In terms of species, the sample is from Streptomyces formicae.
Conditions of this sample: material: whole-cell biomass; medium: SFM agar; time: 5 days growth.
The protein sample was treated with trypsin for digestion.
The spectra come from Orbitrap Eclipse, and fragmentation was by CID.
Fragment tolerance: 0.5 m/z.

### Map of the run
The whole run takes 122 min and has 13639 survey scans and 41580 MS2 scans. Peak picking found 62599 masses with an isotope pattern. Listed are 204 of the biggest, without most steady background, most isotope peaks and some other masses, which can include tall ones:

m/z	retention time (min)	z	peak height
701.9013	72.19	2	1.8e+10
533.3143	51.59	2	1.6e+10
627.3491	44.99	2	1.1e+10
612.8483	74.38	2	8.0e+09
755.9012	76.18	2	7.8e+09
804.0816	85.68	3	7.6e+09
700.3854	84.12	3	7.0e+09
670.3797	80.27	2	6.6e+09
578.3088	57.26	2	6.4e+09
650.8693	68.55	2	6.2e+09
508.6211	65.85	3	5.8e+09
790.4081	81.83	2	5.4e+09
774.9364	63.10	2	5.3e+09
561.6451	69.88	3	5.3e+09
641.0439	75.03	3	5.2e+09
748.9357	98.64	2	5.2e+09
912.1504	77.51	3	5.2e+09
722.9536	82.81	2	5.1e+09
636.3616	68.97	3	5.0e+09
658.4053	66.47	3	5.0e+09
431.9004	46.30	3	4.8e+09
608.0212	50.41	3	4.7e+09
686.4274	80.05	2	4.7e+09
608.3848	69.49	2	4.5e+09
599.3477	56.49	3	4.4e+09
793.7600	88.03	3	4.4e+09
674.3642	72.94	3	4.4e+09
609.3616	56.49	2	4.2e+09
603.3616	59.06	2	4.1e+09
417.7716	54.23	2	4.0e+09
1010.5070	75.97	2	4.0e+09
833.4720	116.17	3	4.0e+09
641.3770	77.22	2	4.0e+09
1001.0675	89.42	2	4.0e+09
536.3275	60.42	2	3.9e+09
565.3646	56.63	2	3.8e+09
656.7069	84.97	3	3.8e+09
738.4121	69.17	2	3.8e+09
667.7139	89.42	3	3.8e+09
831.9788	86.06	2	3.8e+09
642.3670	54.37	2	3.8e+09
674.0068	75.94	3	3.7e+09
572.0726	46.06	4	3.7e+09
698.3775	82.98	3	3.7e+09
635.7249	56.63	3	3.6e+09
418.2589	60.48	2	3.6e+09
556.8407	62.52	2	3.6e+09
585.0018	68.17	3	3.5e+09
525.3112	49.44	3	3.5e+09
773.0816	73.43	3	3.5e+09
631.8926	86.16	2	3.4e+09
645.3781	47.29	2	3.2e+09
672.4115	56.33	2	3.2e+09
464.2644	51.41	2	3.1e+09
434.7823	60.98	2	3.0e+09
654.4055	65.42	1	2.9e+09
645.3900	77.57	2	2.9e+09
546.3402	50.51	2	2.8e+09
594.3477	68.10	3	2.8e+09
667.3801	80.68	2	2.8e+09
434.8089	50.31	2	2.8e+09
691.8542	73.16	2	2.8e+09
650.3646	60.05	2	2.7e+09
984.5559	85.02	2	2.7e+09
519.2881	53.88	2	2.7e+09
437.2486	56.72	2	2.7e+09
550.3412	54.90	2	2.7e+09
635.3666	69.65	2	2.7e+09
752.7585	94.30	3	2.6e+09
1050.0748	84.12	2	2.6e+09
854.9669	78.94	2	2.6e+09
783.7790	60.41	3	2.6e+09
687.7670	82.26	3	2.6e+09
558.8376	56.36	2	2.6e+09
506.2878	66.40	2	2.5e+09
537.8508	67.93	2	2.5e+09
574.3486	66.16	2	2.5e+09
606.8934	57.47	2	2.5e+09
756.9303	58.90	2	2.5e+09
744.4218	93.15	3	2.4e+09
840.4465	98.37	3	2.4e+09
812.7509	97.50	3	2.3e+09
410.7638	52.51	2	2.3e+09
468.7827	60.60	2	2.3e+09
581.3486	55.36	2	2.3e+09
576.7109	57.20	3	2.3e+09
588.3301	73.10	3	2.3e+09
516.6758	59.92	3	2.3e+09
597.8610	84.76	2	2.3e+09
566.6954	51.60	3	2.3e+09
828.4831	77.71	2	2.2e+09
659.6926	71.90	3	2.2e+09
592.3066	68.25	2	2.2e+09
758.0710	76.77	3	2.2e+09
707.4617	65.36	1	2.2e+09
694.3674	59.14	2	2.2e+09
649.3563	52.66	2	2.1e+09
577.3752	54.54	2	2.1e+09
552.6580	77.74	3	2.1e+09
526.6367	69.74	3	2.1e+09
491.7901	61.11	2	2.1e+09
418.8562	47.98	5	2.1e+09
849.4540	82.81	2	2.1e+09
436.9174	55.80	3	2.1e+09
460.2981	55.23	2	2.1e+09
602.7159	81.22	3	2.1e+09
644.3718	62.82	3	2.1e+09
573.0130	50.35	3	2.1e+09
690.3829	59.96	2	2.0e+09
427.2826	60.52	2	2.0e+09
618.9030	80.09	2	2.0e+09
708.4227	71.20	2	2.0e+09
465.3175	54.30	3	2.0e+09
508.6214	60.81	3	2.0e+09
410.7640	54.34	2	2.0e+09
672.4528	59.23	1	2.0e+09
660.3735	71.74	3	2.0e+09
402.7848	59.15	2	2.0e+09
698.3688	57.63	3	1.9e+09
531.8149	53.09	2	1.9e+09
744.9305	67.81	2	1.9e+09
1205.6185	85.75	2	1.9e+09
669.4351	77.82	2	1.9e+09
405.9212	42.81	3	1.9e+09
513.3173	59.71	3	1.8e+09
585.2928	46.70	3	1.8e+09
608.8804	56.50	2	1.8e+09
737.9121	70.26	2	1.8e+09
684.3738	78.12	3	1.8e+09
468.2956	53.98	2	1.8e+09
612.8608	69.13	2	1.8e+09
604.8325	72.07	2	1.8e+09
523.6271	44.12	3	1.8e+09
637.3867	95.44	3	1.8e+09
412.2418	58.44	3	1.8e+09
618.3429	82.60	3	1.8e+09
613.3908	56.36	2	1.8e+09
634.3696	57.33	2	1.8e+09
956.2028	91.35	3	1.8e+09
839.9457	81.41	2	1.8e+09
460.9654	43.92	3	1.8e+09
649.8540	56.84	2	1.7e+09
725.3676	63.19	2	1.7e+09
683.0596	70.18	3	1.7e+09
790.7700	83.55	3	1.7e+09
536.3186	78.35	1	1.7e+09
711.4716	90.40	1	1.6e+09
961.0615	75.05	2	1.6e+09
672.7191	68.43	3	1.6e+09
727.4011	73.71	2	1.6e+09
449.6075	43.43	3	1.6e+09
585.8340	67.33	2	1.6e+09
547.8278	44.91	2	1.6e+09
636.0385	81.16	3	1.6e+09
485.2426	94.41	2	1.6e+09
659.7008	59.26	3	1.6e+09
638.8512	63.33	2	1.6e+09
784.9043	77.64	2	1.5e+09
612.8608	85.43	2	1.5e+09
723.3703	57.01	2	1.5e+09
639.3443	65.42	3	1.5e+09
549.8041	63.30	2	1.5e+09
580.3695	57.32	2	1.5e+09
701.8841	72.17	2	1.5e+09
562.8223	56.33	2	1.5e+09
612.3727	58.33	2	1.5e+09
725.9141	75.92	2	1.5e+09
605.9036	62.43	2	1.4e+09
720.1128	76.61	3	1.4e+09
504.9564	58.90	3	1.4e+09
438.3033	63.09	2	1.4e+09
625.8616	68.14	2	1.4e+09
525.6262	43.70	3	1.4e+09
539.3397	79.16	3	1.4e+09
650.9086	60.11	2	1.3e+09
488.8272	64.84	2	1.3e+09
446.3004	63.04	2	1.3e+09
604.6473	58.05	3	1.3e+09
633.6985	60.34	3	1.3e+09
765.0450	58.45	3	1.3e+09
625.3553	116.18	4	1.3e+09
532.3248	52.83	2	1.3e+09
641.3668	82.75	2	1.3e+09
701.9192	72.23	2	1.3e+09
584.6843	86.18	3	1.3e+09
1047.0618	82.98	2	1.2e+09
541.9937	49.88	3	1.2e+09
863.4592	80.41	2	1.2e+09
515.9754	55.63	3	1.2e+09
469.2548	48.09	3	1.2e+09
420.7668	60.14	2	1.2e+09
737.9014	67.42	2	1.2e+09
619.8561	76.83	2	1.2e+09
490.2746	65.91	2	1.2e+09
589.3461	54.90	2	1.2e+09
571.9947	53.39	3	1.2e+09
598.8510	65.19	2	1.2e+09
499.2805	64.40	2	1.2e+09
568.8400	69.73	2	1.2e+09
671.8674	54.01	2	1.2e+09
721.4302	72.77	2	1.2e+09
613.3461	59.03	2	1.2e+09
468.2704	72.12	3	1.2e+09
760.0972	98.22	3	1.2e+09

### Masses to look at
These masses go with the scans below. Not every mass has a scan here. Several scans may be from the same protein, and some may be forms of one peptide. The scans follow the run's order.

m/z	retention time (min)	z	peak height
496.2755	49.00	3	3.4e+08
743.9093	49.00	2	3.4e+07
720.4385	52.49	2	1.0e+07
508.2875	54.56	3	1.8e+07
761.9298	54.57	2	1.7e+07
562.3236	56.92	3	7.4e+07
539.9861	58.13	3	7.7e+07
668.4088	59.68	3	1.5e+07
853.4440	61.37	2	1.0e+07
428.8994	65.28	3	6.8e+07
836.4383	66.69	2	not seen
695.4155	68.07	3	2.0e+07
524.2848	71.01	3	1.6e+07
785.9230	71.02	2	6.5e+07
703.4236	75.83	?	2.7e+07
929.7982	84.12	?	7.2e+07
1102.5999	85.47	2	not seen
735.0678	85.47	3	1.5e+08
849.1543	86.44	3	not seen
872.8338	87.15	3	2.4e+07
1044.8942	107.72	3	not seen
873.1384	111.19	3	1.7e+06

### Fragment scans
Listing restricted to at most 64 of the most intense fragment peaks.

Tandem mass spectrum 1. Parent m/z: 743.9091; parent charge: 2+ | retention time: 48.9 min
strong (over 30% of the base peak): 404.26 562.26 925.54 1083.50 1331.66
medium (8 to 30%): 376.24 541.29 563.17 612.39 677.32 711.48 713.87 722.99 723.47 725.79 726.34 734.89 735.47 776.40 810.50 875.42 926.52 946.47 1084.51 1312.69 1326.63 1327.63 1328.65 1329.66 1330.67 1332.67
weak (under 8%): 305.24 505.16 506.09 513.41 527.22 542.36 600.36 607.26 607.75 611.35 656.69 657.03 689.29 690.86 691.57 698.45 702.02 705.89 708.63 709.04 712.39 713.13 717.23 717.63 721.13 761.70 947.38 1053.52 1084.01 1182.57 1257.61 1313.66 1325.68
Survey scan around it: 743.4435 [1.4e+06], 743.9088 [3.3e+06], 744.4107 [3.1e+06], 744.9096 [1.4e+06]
Fragment ions:
y4 505.16
y5 +G 562.26
y6 +D 677.32
y7 +V 776.40
y8 +V 875.42
y9 +A 946.47
y10 +H 1083.50
b1 +(+304.21)-V 404.26
b2 +H 541.29
b3 +A 612.39
b4 +V 711.48
b5 +V 810.50
b6 +D 925.54
b8 +GA 1053.52
b10 +C(+57.02)V 1312.69
a1 376.24
a2 513.41
parent-H2O^2 734.89
y5 iso1 563.17
b4 iso1 712.39
b6 iso1 926.52
y9 iso1 947.38
b10 iso1 1313.66
Proposed sequence: (+304.21)-VHAVVDGAC(+57.02)VR (99%)
Source protein: Putative lipoprotein (KY5_2666c, A0A291Q8D4)

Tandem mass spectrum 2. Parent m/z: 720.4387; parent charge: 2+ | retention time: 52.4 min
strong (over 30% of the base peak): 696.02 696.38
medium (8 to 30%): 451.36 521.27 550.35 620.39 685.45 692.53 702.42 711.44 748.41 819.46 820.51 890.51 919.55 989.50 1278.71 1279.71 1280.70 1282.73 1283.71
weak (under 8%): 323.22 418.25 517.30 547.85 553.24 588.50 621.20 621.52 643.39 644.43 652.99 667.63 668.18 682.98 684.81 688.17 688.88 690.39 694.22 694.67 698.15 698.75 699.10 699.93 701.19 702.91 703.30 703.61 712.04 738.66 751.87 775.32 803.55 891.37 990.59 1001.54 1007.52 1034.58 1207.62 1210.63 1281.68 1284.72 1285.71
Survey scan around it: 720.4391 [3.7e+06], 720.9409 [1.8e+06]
Fragment ions:
y1 +K(+304.21) 451.36
y2 +V 550.35
y4 +AA 692.53
y5 +Q 820.51
y6 +V 919.55
y7 +D 1034.58
b2 +(+304.21)-TD 521.27
b3 +V 620.39
b4 +Q 748.41
b5 +A 819.46
b6 +A 890.51
b7 +V 989.50
y5-NH3 803.55
parent-H2O^2 711.44
b6 iso1 891.37
b7 iso1 990.59
Proposed sequence: (+304.21)-TDVQAAVK(+304.21) (99%)
Source protein: Nucleoside ABC transporter, periplasmic nucleoside-binding protein (KY5_5018, A0A291QET9)

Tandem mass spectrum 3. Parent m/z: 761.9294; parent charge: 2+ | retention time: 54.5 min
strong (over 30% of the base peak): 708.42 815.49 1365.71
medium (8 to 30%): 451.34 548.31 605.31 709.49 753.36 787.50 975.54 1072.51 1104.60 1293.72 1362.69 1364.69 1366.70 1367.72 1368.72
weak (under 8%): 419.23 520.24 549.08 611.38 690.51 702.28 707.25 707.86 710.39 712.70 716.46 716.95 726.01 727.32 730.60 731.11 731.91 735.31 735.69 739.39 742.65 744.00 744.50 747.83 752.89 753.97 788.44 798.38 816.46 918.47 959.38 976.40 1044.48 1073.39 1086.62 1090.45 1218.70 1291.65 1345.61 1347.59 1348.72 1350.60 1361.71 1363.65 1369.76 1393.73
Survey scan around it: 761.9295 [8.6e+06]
Fragment ions:
y1 +K(+304.21) 451.34
y2 +C(+57.02) 611.38
y3 +P 708.42
y5 +PI 918.47
y6 +G 975.54
y7 +E 1104.60
b1 +(+304.21)-N 419.23
b2 +E 548.31
b3 +G 605.31
b5 +PI 815.49
b7 +PC(+57.02) 1072.51
y7-H2O 1086.62
b5-NH3 798.38
a2 520.24
a5 787.50
parent-H2O^2 752.89
y3 iso1 709.49
b5 iso1 816.46
y6 iso1 976.40
b7 iso1 1073.39
Proposed sequence: (+304.21)-NEGPIPC(+57.02)K(+304.21) (99%)
Source protein: Peptidoglycan D,D-transpeptidase PbpA (KY5_4099c, A0A291QC99)

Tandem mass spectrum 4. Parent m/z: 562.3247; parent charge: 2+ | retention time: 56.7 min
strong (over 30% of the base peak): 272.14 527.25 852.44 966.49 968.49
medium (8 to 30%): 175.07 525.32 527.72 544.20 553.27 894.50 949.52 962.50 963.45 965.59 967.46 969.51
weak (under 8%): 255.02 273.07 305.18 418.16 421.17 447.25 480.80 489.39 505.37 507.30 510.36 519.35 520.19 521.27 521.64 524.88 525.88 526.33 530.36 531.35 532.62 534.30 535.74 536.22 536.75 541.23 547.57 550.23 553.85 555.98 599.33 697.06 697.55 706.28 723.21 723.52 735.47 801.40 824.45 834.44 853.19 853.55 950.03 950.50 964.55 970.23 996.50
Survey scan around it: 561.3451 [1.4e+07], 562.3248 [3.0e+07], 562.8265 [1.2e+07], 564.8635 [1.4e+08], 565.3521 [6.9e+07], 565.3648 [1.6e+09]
Fragment ions:
y1 +R 175.07
y2 +P 272.14
y6 706.28
b2 +(+304.21)-LA 489.39
b4 +AY 723.52
b5 +E 852.44
b6 +P 949.52
b5-H2O 834.44
a5 824.45
parent-H2O^2 553.27
Proposed sequence: (+304.21)-LAAYEPR (80%); alternatively other (20%)
Source protein: Succinyl-diaminopimelate desuccinylase (KY5_5245, A0A291QFM9), if the peptide is right

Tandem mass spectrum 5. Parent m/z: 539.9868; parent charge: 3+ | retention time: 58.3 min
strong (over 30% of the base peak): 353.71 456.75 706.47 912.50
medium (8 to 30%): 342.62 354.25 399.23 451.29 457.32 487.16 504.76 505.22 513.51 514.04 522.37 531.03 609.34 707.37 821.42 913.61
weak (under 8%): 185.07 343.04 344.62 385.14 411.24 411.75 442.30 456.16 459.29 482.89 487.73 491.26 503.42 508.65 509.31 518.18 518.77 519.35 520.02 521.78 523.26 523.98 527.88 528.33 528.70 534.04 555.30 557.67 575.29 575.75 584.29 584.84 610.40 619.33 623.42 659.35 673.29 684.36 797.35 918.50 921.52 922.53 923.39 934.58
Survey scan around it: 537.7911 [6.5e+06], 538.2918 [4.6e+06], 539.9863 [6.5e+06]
Fragment ions:
y1 +K(+304.21) 451.29
y2 +A 522.37
y3 +S 609.34
y4 +P 706.47
y4^2 353.71
y5 +D 821.42
y5^2 411.24
y6 +L 934.58
b1 +(+304.21)-H 442.30
b2 +I 555.30
b3 +E 684.36
b3^2 342.62
b4^2 +L 399.23
b5 +D 912.50
b5^2 456.75
b8^2 +PSA 584.29
b6^2 or y2-NH3 505.22
y3 iso1 610.40
y4 iso1 707.37
b5 iso1 913.61
Proposed sequence: (+304.21)-HIELDPSAK(+304.21) (99%)
Source protein: ATP-grasp domain-containing protein (KY5_4565, A0A291QDP5)

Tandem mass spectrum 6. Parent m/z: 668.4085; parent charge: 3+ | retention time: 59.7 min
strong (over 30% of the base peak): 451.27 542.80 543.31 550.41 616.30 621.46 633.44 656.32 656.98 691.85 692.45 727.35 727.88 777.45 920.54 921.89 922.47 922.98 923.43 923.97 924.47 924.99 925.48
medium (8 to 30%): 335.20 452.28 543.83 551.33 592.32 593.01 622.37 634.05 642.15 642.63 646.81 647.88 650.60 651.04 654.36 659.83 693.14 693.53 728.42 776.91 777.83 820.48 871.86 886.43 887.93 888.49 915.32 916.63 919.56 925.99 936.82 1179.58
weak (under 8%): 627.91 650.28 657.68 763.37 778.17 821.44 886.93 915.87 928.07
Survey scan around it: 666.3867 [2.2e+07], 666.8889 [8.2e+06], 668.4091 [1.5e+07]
Compared with scan 2, this peptide measures about 563.34 Da heavier. Recurring here: scan 2's y1, y2, y4, y5 and y6.
Fragment ions:
y1 +K(+304.21) 451.27
y2 +V 550.41
y3 +A 621.46
y4 +A 692.45
y5 +Q 820.48
y6 +V 919.56
y9^2 +MTD 634.05
b4^2 542.80
b5^2 +V 592.32
b6^2 +Q 656.32
b7^2 +A 691.85
b8^2 +A 727.88
b9^2 +V 777.45
y1 iso1 452.28
y2 iso1 551.33
y3 iso1 622.37
Proposed sequence: (+304.21)-K(+304.21)MTDVQAAVK(+304.21) (99%)
Source protein: Nucleoside ABC transporter, periplasmic nucleoside-binding protein (KY5_5018, A0A291QET9)

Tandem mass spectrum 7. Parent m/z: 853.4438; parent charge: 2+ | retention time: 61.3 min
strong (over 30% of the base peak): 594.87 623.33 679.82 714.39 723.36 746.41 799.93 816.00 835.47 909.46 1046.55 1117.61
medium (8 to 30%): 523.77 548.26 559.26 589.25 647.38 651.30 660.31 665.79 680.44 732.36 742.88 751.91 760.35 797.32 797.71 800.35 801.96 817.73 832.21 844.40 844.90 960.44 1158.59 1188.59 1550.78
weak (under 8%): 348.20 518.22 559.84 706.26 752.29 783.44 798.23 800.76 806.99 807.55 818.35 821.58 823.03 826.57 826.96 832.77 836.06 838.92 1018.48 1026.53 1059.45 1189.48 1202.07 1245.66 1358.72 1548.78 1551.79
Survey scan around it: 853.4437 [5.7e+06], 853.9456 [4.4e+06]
Fragment ions:
y4 348.20
y6 +GL 518.22
y7 +A 589.25
y8 +A 660.31
y9 +H 797.32
y10 +Y 960.44
y11 +V 1059.45
y12 +V 1158.59
b3 +(+304.21)-GAD 548.26
b4 +V 647.38
b5 +V 746.41
b6 +Y 909.46
b7 +H 1046.55
b7^2 523.77
b8 +A 1117.61
b8^2 559.26
b9 +A 1188.59
b9^2 594.87
b10 +G 1245.66
b10^2 623.33
b11 +L 1358.72
b11^2 679.82
b12^2 +S 723.36
b13^2 +G 751.91
b14^2 +Q 816.00
a7 1018.48
parent-H2O^2 844.40
b9 iso1 1189.48
Proposed sequence: (+304.21)-GADVVYHAAGLSGQG (99%)
Source protein: Nucleoside ABC transporter, periplasmic nucleoside-binding protein (KY5_5018, A0A291QET9)

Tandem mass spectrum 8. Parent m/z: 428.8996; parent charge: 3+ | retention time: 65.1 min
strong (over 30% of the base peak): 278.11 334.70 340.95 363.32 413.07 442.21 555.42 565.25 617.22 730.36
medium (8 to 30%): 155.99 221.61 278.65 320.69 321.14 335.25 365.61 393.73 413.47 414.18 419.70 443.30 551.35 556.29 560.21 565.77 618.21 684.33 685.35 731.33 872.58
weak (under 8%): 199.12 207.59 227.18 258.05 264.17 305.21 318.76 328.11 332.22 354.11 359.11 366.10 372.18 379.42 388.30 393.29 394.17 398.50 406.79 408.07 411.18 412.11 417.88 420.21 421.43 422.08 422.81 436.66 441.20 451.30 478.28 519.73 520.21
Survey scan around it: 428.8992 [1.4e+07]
Fragment ions:
y1 +H 155.99
y3 +PC(+57.02) 413.07
y4 +F 560.21
y5 +G 617.22
y6 +L 730.36
y6^2 365.61
b1 +(+304.21)-H 442.21
b1^2 221.61
b2 +L 555.42
b2^2 278.11
b3^2 +L 334.70
b4^2 +G 363.32
b5 +F 872.58
b7^2 +PC(+57.02) 565.25
b1 iso1 443.30
b2 iso1 556.29
y5 iso1 618.21
y6 iso1 731.33
Proposed sequence: (+304.21)-HLLGFPC(+57.02)H (99%)
Source protein: CbtB-domain containing protein (J4032_09945, A0ABY3WGW6)

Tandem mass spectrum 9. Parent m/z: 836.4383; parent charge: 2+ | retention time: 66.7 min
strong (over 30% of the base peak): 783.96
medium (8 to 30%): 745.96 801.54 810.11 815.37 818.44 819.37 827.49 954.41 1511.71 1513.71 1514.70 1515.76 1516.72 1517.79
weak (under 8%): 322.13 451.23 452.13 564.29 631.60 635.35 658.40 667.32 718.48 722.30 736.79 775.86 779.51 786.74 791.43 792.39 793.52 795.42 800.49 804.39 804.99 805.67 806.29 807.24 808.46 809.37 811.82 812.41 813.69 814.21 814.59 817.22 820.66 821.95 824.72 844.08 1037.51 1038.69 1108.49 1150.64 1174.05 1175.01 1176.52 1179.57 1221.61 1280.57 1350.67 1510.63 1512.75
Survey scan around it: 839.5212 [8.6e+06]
Fragment ions:
y2 +FR 322.13
y3 +E 451.23
y6 +PVA 718.48
y7 +T 819.37
y9 +SM 1037.51
y10 +A 1108.49
y11 +A 1179.57
y12 +T 1280.57
b3 +(+304.21)-STA 564.29
b4 +A 635.35
b5 +S 722.30
b7 +MT 954.41
b9 +PV 1150.64
b10 +A 1221.61
b11 +E 1350.67
parent-H2O^2 827.49
y9 iso1 1038.69
Proposed sequence: (+304.21)-STAASMTPVAEFR (99%)
Source protein: Putative lipoprotein (KY5_2470, A0A291Q7F9)

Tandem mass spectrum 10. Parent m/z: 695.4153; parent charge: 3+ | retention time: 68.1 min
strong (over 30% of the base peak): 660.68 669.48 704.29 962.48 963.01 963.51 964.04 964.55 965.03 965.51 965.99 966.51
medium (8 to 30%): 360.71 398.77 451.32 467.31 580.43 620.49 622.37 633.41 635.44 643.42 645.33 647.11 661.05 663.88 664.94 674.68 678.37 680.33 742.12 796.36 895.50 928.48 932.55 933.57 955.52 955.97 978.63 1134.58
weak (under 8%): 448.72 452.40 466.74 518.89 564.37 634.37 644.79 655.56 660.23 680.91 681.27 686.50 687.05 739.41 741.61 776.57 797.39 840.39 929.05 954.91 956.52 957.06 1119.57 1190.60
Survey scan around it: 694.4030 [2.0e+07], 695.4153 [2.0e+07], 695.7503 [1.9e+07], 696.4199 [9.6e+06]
Fragment ions:
y3^2 +LK(+304.21)R 360.71
y5 +PD 932.55
y5^2 466.74
y9^2 645.33
b3 +(+304.21)-TQV 633.41
b4 +Y 796.36
b5 +V 895.50
b11^2 739.41
b12^2 +K(+304.21) 955.97
b8-H2O 1134.58
b4 iso1 797.39
y5 iso1 933.57
Proposed sequence: (+304.21)-TQVYVASVPDLK(+304.21)R (90%)
Source protein: Putative lipoprotein (KY5_2470, A0A291Q7F9)

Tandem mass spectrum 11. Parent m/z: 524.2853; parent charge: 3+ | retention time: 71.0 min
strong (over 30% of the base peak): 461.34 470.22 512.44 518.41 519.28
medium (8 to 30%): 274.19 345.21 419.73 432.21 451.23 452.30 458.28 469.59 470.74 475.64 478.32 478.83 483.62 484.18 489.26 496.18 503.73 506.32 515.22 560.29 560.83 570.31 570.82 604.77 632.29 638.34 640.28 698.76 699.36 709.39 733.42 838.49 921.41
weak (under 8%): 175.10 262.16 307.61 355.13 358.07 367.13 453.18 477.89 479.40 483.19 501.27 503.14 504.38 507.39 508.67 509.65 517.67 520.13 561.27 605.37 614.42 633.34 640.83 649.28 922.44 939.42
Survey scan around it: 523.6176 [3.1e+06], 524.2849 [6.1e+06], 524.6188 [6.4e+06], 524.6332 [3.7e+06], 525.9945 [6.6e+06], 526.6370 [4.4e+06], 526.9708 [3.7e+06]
Fragment ions:
y1 +R 175.10
y2 +V 274.19
y3 +A 345.21
y4 +S 432.21
y6 +LS 632.29
y7 +T 733.42
y7^2 367.13
b3 +(+304.21)-AFD 638.34
b4 +A 709.39
b5 +E 838.49
b6 +T 939.42
b6^2 470.22
b8^2 +LS 570.31
b10^2 +SA 649.28
b11^2 +V 698.76
y5-H2O 501.27
b6-H2O 921.41
b6-H2O^2 461.34
b9-H2O^2 604.77
b10-H2O^2 640.28
parent-H2O^3 518.41
y6 iso1 633.34
b6-H2O iso1 922.44
Proposed sequence: (+304.21)-AFDAETLSSAVR (99%)
Source protein: Chaperone protein HscA (KY5_6293c, A0A291QHW6)

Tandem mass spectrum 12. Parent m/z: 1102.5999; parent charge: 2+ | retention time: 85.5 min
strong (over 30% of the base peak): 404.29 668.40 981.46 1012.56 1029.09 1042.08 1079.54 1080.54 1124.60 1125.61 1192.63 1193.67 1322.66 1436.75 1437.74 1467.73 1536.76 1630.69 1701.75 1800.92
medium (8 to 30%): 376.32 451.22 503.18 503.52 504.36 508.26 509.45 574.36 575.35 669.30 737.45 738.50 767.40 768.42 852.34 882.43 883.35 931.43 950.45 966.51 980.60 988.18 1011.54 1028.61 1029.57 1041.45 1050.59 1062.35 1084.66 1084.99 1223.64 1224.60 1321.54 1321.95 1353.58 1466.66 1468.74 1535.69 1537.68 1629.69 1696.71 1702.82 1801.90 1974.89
Fragment ions:
y1 +K(+304.21) 451.22
y2 +G 508.26
y3 +C(+57.02) 668.40
y4 +V 767.40
y5 +D 882.43
y6 +E 1011.54
y7 +L 1124.60
y8 +V 1223.64
y10 +N(+0.98)E 1467.73
y11 +Y 1630.69
y12 +A 1701.75
y13 +V 1800.92
b1 +(+304.21)-V 404.29
b2 +V 503.18
b3 +A 574.36
b4 +Y 737.45
b5 +N(+0.98) 852.34
b6 +E 981.46
b7 +V 1080.54
b8 +L 1193.67
b9 +E 1322.66
b10 +D 1437.74
b11 +V 1536.76
b12 +C(+57.02) 1696.71
a1 376.32
b3 iso1 575.35
b4 iso1 738.50
y10 iso1 1468.74
b11 iso1 1537.68
y12 iso1 1702.82
y13 iso1 1801.90
Proposed sequence: (+304.21)-VVAYN(+0.98)EVLEDVC(+57.02)GK(+304.21) (55%); alternatively (+304.21)-VVAYNEVLEDVC(+57.02)GK(+304.21) via the M+1 peak (35%)
Source protein: Putative lipoprotein (KY5_2470, A0A291Q7F9)

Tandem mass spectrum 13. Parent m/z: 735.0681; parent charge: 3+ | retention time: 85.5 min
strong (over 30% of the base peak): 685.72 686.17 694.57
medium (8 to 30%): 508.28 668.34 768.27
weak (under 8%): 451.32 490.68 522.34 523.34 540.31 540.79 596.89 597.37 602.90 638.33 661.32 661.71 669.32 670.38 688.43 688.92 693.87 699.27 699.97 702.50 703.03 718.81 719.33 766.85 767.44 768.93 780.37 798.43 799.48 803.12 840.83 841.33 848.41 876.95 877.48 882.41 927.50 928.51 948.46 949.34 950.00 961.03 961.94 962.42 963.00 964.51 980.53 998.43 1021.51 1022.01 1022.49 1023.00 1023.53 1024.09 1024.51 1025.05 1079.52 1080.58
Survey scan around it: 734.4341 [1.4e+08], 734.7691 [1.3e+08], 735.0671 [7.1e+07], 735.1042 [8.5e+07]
Fragment ions:
y1 +K(+304.21) 451.32
y2 +G 508.28
y3 +C(+57.02) 668.34
y4 +V 767.44
y5 +D 882.41
b6 980.53
b7 +V 1079.52
b11^2 768.27
y3 iso1 669.32
b7 iso1 1080.58
Proposed sequence: (+304.21)-VVAYNEVLEDVC(+57.02)GK(+304.21) (90%)
Source protein: Putative lipoprotein (KY5_2470, A0A291Q7F9)

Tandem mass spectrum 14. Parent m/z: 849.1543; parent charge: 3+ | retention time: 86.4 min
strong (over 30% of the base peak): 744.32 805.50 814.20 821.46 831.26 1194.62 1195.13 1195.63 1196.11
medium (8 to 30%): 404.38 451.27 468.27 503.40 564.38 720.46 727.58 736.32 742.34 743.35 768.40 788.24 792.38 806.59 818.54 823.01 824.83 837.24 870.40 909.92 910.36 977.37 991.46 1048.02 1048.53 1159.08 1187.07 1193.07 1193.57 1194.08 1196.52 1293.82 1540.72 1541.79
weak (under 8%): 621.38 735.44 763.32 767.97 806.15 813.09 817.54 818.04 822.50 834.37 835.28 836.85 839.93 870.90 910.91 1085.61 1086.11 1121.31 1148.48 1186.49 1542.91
Fragment ions:
y1 +K(+304.21) 451.27
y2 +L 564.38
y3 +Y 727.58
y10^2 744.32
y11^2 +P 792.38
y12^2 +R 870.40
y16^2 1085.61
b11^2 768.40
b12^2 +I 824.83
b14^2 +GL 910.36
b15^2 +Y 991.46
b16^2 +L 1048.02
Proposed sequence: (+304.21)-ATLTDRPPYSEIGLYLK(+304.21) (90%)
Source protein: Putative esterase (KY5_7363, A0A291QL08)

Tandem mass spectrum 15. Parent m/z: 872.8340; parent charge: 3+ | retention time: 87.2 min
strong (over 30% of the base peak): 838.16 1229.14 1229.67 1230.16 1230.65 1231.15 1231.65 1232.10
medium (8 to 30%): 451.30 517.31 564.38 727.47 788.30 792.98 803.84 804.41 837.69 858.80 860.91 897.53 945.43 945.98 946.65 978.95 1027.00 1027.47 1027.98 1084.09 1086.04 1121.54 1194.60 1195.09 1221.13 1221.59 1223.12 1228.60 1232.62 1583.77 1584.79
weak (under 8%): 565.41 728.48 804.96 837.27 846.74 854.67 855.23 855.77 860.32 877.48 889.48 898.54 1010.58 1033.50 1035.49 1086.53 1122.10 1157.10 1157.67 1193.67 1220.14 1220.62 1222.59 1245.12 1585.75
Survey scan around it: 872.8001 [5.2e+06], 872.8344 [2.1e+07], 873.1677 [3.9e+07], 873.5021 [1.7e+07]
Compared with scan 14, this peptide measures about 71.04 Da heavier. The peaks in common include scan 14's y1, y2, y3 and y16^2. Moved by the same mass, divided by the ion's charge: scan 14's b11^2 to 804.41 (b12^2 here), b14^2 to 945.98 (b15^2 here), b15^2 to 1027.47 (b16^2 here).
Fragment ions:
y1 +K(+304.21) 451.30
y2 +L 564.38
y3 +Y 727.47
y5 +GL 897.53
y6 +I 1010.58
y11 1583.77
y14^2 +TDR 978.95
y16^2 +TL 1086.04
b6 877.48
b7 +R 1033.50
b7^2 517.31
b12^2 804.41
b13^2 +I 860.91
b15^2 +GL 945.98
b16^2 +Y 1027.47
b17^2 +L 1084.09
y17^2 or y7-H2O 1121.54
y2 iso1 565.41
y3 iso1 728.48
y5 iso1 898.54
y11 iso1 1584.79
Proposed sequence: (+304.21)-AATLTDRPPYSEIGLYLK(+304.21) (90%)
Source protein: Putative esterase (KY5_7363, A0A291QL08)

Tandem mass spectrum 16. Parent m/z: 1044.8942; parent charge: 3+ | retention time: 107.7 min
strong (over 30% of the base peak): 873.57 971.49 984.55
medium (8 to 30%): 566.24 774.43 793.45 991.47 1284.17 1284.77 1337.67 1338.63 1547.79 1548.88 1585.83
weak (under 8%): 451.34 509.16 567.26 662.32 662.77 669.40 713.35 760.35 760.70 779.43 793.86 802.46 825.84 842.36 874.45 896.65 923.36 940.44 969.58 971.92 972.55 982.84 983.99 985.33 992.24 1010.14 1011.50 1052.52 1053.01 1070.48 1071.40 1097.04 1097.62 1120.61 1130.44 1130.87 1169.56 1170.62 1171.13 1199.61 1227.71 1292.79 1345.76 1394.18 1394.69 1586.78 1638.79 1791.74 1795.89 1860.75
Fragment ions:
y5 509.16
y6 +G 566.24
y8 +YI 842.36
y9 +E 971.49
y10 +V 1070.48
y11 +V 1169.56
y13 +PA 1337.67
y13^2 669.40
y15 +PL 1547.79
y15^2 774.43
y17 +DE 1791.74
y17^2 896.65
b4 760.35
b5 +L 873.57
b13 1585.83
b13^2 793.45
b15 +PL 1795.89
b24^2 1394.18
y7-NH3 662.32
y10-H2O 1052.52
b22^2 or y26-H2O^2 1284.17
y6 iso1 567.26
b5 iso1 874.45
y10 iso1 1071.40
y13 iso1 1338.63
y15 iso1 1548.88
b13 iso1 1586.78
Proposed sequence: (+304.21)-GWLVLPAGATADEPLPAVVEYIGYGGGR (90%)
Source protein: Putative esterase (KY5_7363, A0A291QL08)

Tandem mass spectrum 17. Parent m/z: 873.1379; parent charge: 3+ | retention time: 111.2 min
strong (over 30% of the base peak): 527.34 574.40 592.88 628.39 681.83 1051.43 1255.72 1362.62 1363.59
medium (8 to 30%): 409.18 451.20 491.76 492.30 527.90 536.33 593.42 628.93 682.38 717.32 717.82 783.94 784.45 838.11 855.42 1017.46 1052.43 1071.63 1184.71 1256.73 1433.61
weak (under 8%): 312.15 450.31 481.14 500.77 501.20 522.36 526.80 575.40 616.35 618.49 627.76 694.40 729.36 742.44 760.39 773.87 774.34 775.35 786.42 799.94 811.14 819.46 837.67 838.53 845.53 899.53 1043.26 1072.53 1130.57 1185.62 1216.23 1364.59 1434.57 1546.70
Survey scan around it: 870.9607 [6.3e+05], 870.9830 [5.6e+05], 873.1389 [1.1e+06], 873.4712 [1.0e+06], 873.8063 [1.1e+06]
Fragment ions:
y5 694.40
y8 +PFL 1051.43
y11 +PDV 1362.62
y11^2 681.83
y12 +A 1433.61
y12^2 717.32
y13 +I 1546.70
y13^2 773.87
b3 +(+304.21)-GLV 574.40
b5 +PD 786.42
b6 +L 899.53
b8 +TA 1071.63
b8^2 536.33
b9 +I 1184.71
b9^2 592.88
b10 +A 1255.72
b10^2 628.39
b13^2 +PDV 783.94
b3 iso1 575.40
y8 iso1 1052.43
b8 iso1 1072.53
b9 iso1 1185.62
b10 iso1 1256.73
y11 iso1 1363.59
y12 iso1 1434.57
Proposed sequence: (+304.21)-GLVPDLTAIAPDVPFLC(+57.02)DFPR (90%)
Source protein: Putative esterase (KY5_7363, A0A291QL08)

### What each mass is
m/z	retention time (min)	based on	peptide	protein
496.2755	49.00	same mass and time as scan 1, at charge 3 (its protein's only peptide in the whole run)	(+304.21)-VHAVVDGAC(+57.02)VR	Putative lipoprotein (A0A291Q8D4) (rests on one peptide)
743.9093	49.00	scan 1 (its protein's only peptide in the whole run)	(+304.21)-VHAVVDGAC(+57.02)VR	Putative lipoprotein (A0A291Q8D4) (rests on one peptide)
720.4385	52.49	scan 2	(+304.21)-TDVQAAVK(+304.21)	Nucleoside ABC transporter, periplasmic nucleoside-binding protein (A0A291QET9)
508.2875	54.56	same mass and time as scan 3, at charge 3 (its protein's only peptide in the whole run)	(+304.21)-NEGPIPC(+57.02)K(+304.21)	Peptidoglycan D,D-transpeptidase PbpA (A0A291QC99) (rests on one peptide)
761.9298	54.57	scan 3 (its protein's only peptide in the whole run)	(+304.21)-NEGPIPC(+57.02)K(+304.21)	Peptidoglycan D,D-transpeptidase PbpA (A0A291QC99) (rests on one peptide)
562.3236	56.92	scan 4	(+304.21)-LAAYEPR (uncertain)	Succinyl-diaminopimelate desuccinylase (A0A291QFM9), if the peptide is right
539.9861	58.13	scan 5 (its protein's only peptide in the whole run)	(+304.21)-HIELDPSAK(+304.21)	ATP-grasp domain-containing protein (A0A291QDP5) (rests on one peptide)
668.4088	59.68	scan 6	(+304.21)-K(+304.21)MTDVQAAVK(+304.21)	Nucleoside ABC transporter, periplasmic nucleoside-binding protein (A0A291QET9)
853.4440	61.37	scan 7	(+304.21)-GADVVYHAAGLSGQG	Nucleoside ABC transporter, periplasmic nucleoside-binding protein (A0A291QET9)
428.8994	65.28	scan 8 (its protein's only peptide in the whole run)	(+304.21)-HLLGFPC(+57.02)H	CbtB-domain containing protein (A0ABY3WGW6) (rests on one peptide)
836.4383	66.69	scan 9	(+304.21)-STAASMTPVAEFR	Putative lipoprotein (A0A291Q7F9)
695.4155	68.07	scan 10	(+304.21)-TQVYVASVPDLK(+304.21)R	Putative lipoprotein (A0A291Q7F9)
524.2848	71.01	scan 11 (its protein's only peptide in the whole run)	(+304.21)-AFDAETLSSAVR	Chaperone protein HscA (A0A291QHW6) (rests on one peptide)
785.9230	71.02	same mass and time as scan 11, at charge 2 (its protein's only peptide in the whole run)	(+304.21)-AFDAETLSSAVR	Chaperone protein HscA (A0A291QHW6) (rests on one peptide)
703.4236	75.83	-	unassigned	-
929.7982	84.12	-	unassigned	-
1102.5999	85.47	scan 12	(+304.21)-VVAYN(+0.98)EVLEDVC(+57.02)GK(+304.21) (uncertain)	Putative lipoprotein (A0A291Q7F9)
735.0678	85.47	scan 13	(+304.21)-VVAYNEVLEDVC(+57.02)GK(+304.21)	Putative lipoprotein (A0A291Q7F9)
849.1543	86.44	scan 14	(+304.21)-ATLTDRPPYSEIGLYLK(+304.21)	Putative esterase (A0A291QL08)
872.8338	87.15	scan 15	(+304.21)-AATLTDRPPYSEIGLYLK(+304.21)	Putative esterase (A0A291QL08)
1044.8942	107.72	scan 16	(+304.21)-GWLVLPAGATADEPLPAVVEYIGYGGGR	Putative esterase (A0A291QL08)
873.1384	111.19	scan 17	(+304.21)-GLVPDLTAIAPDVPFLC(+57.02)DFPR	Putative esterase (A0A291QL08)

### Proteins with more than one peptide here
- Scans 2, 6 and 7: 3 peptides of Nucleoside ABC transporter, periplasmic nucleoside-binding protein (KY5_5018, A0A291QET9). These scans cover residues 229-243 and 324-333 of its 350 residues.
- Scans 9, 10, 12 and 13: 3 peptides of Putative lipoprotein (KY5_2470, A0A291Q7F9). These scans cover residues 152-164, 181-193 and 238-251 of its 303 residues.
- Scans 14, 15, 16 and 17: 4 peptides of Putative esterase (KY5_7363, A0A291QL08). These scans cover residues 71-98 and 200-238 of its 326 residues.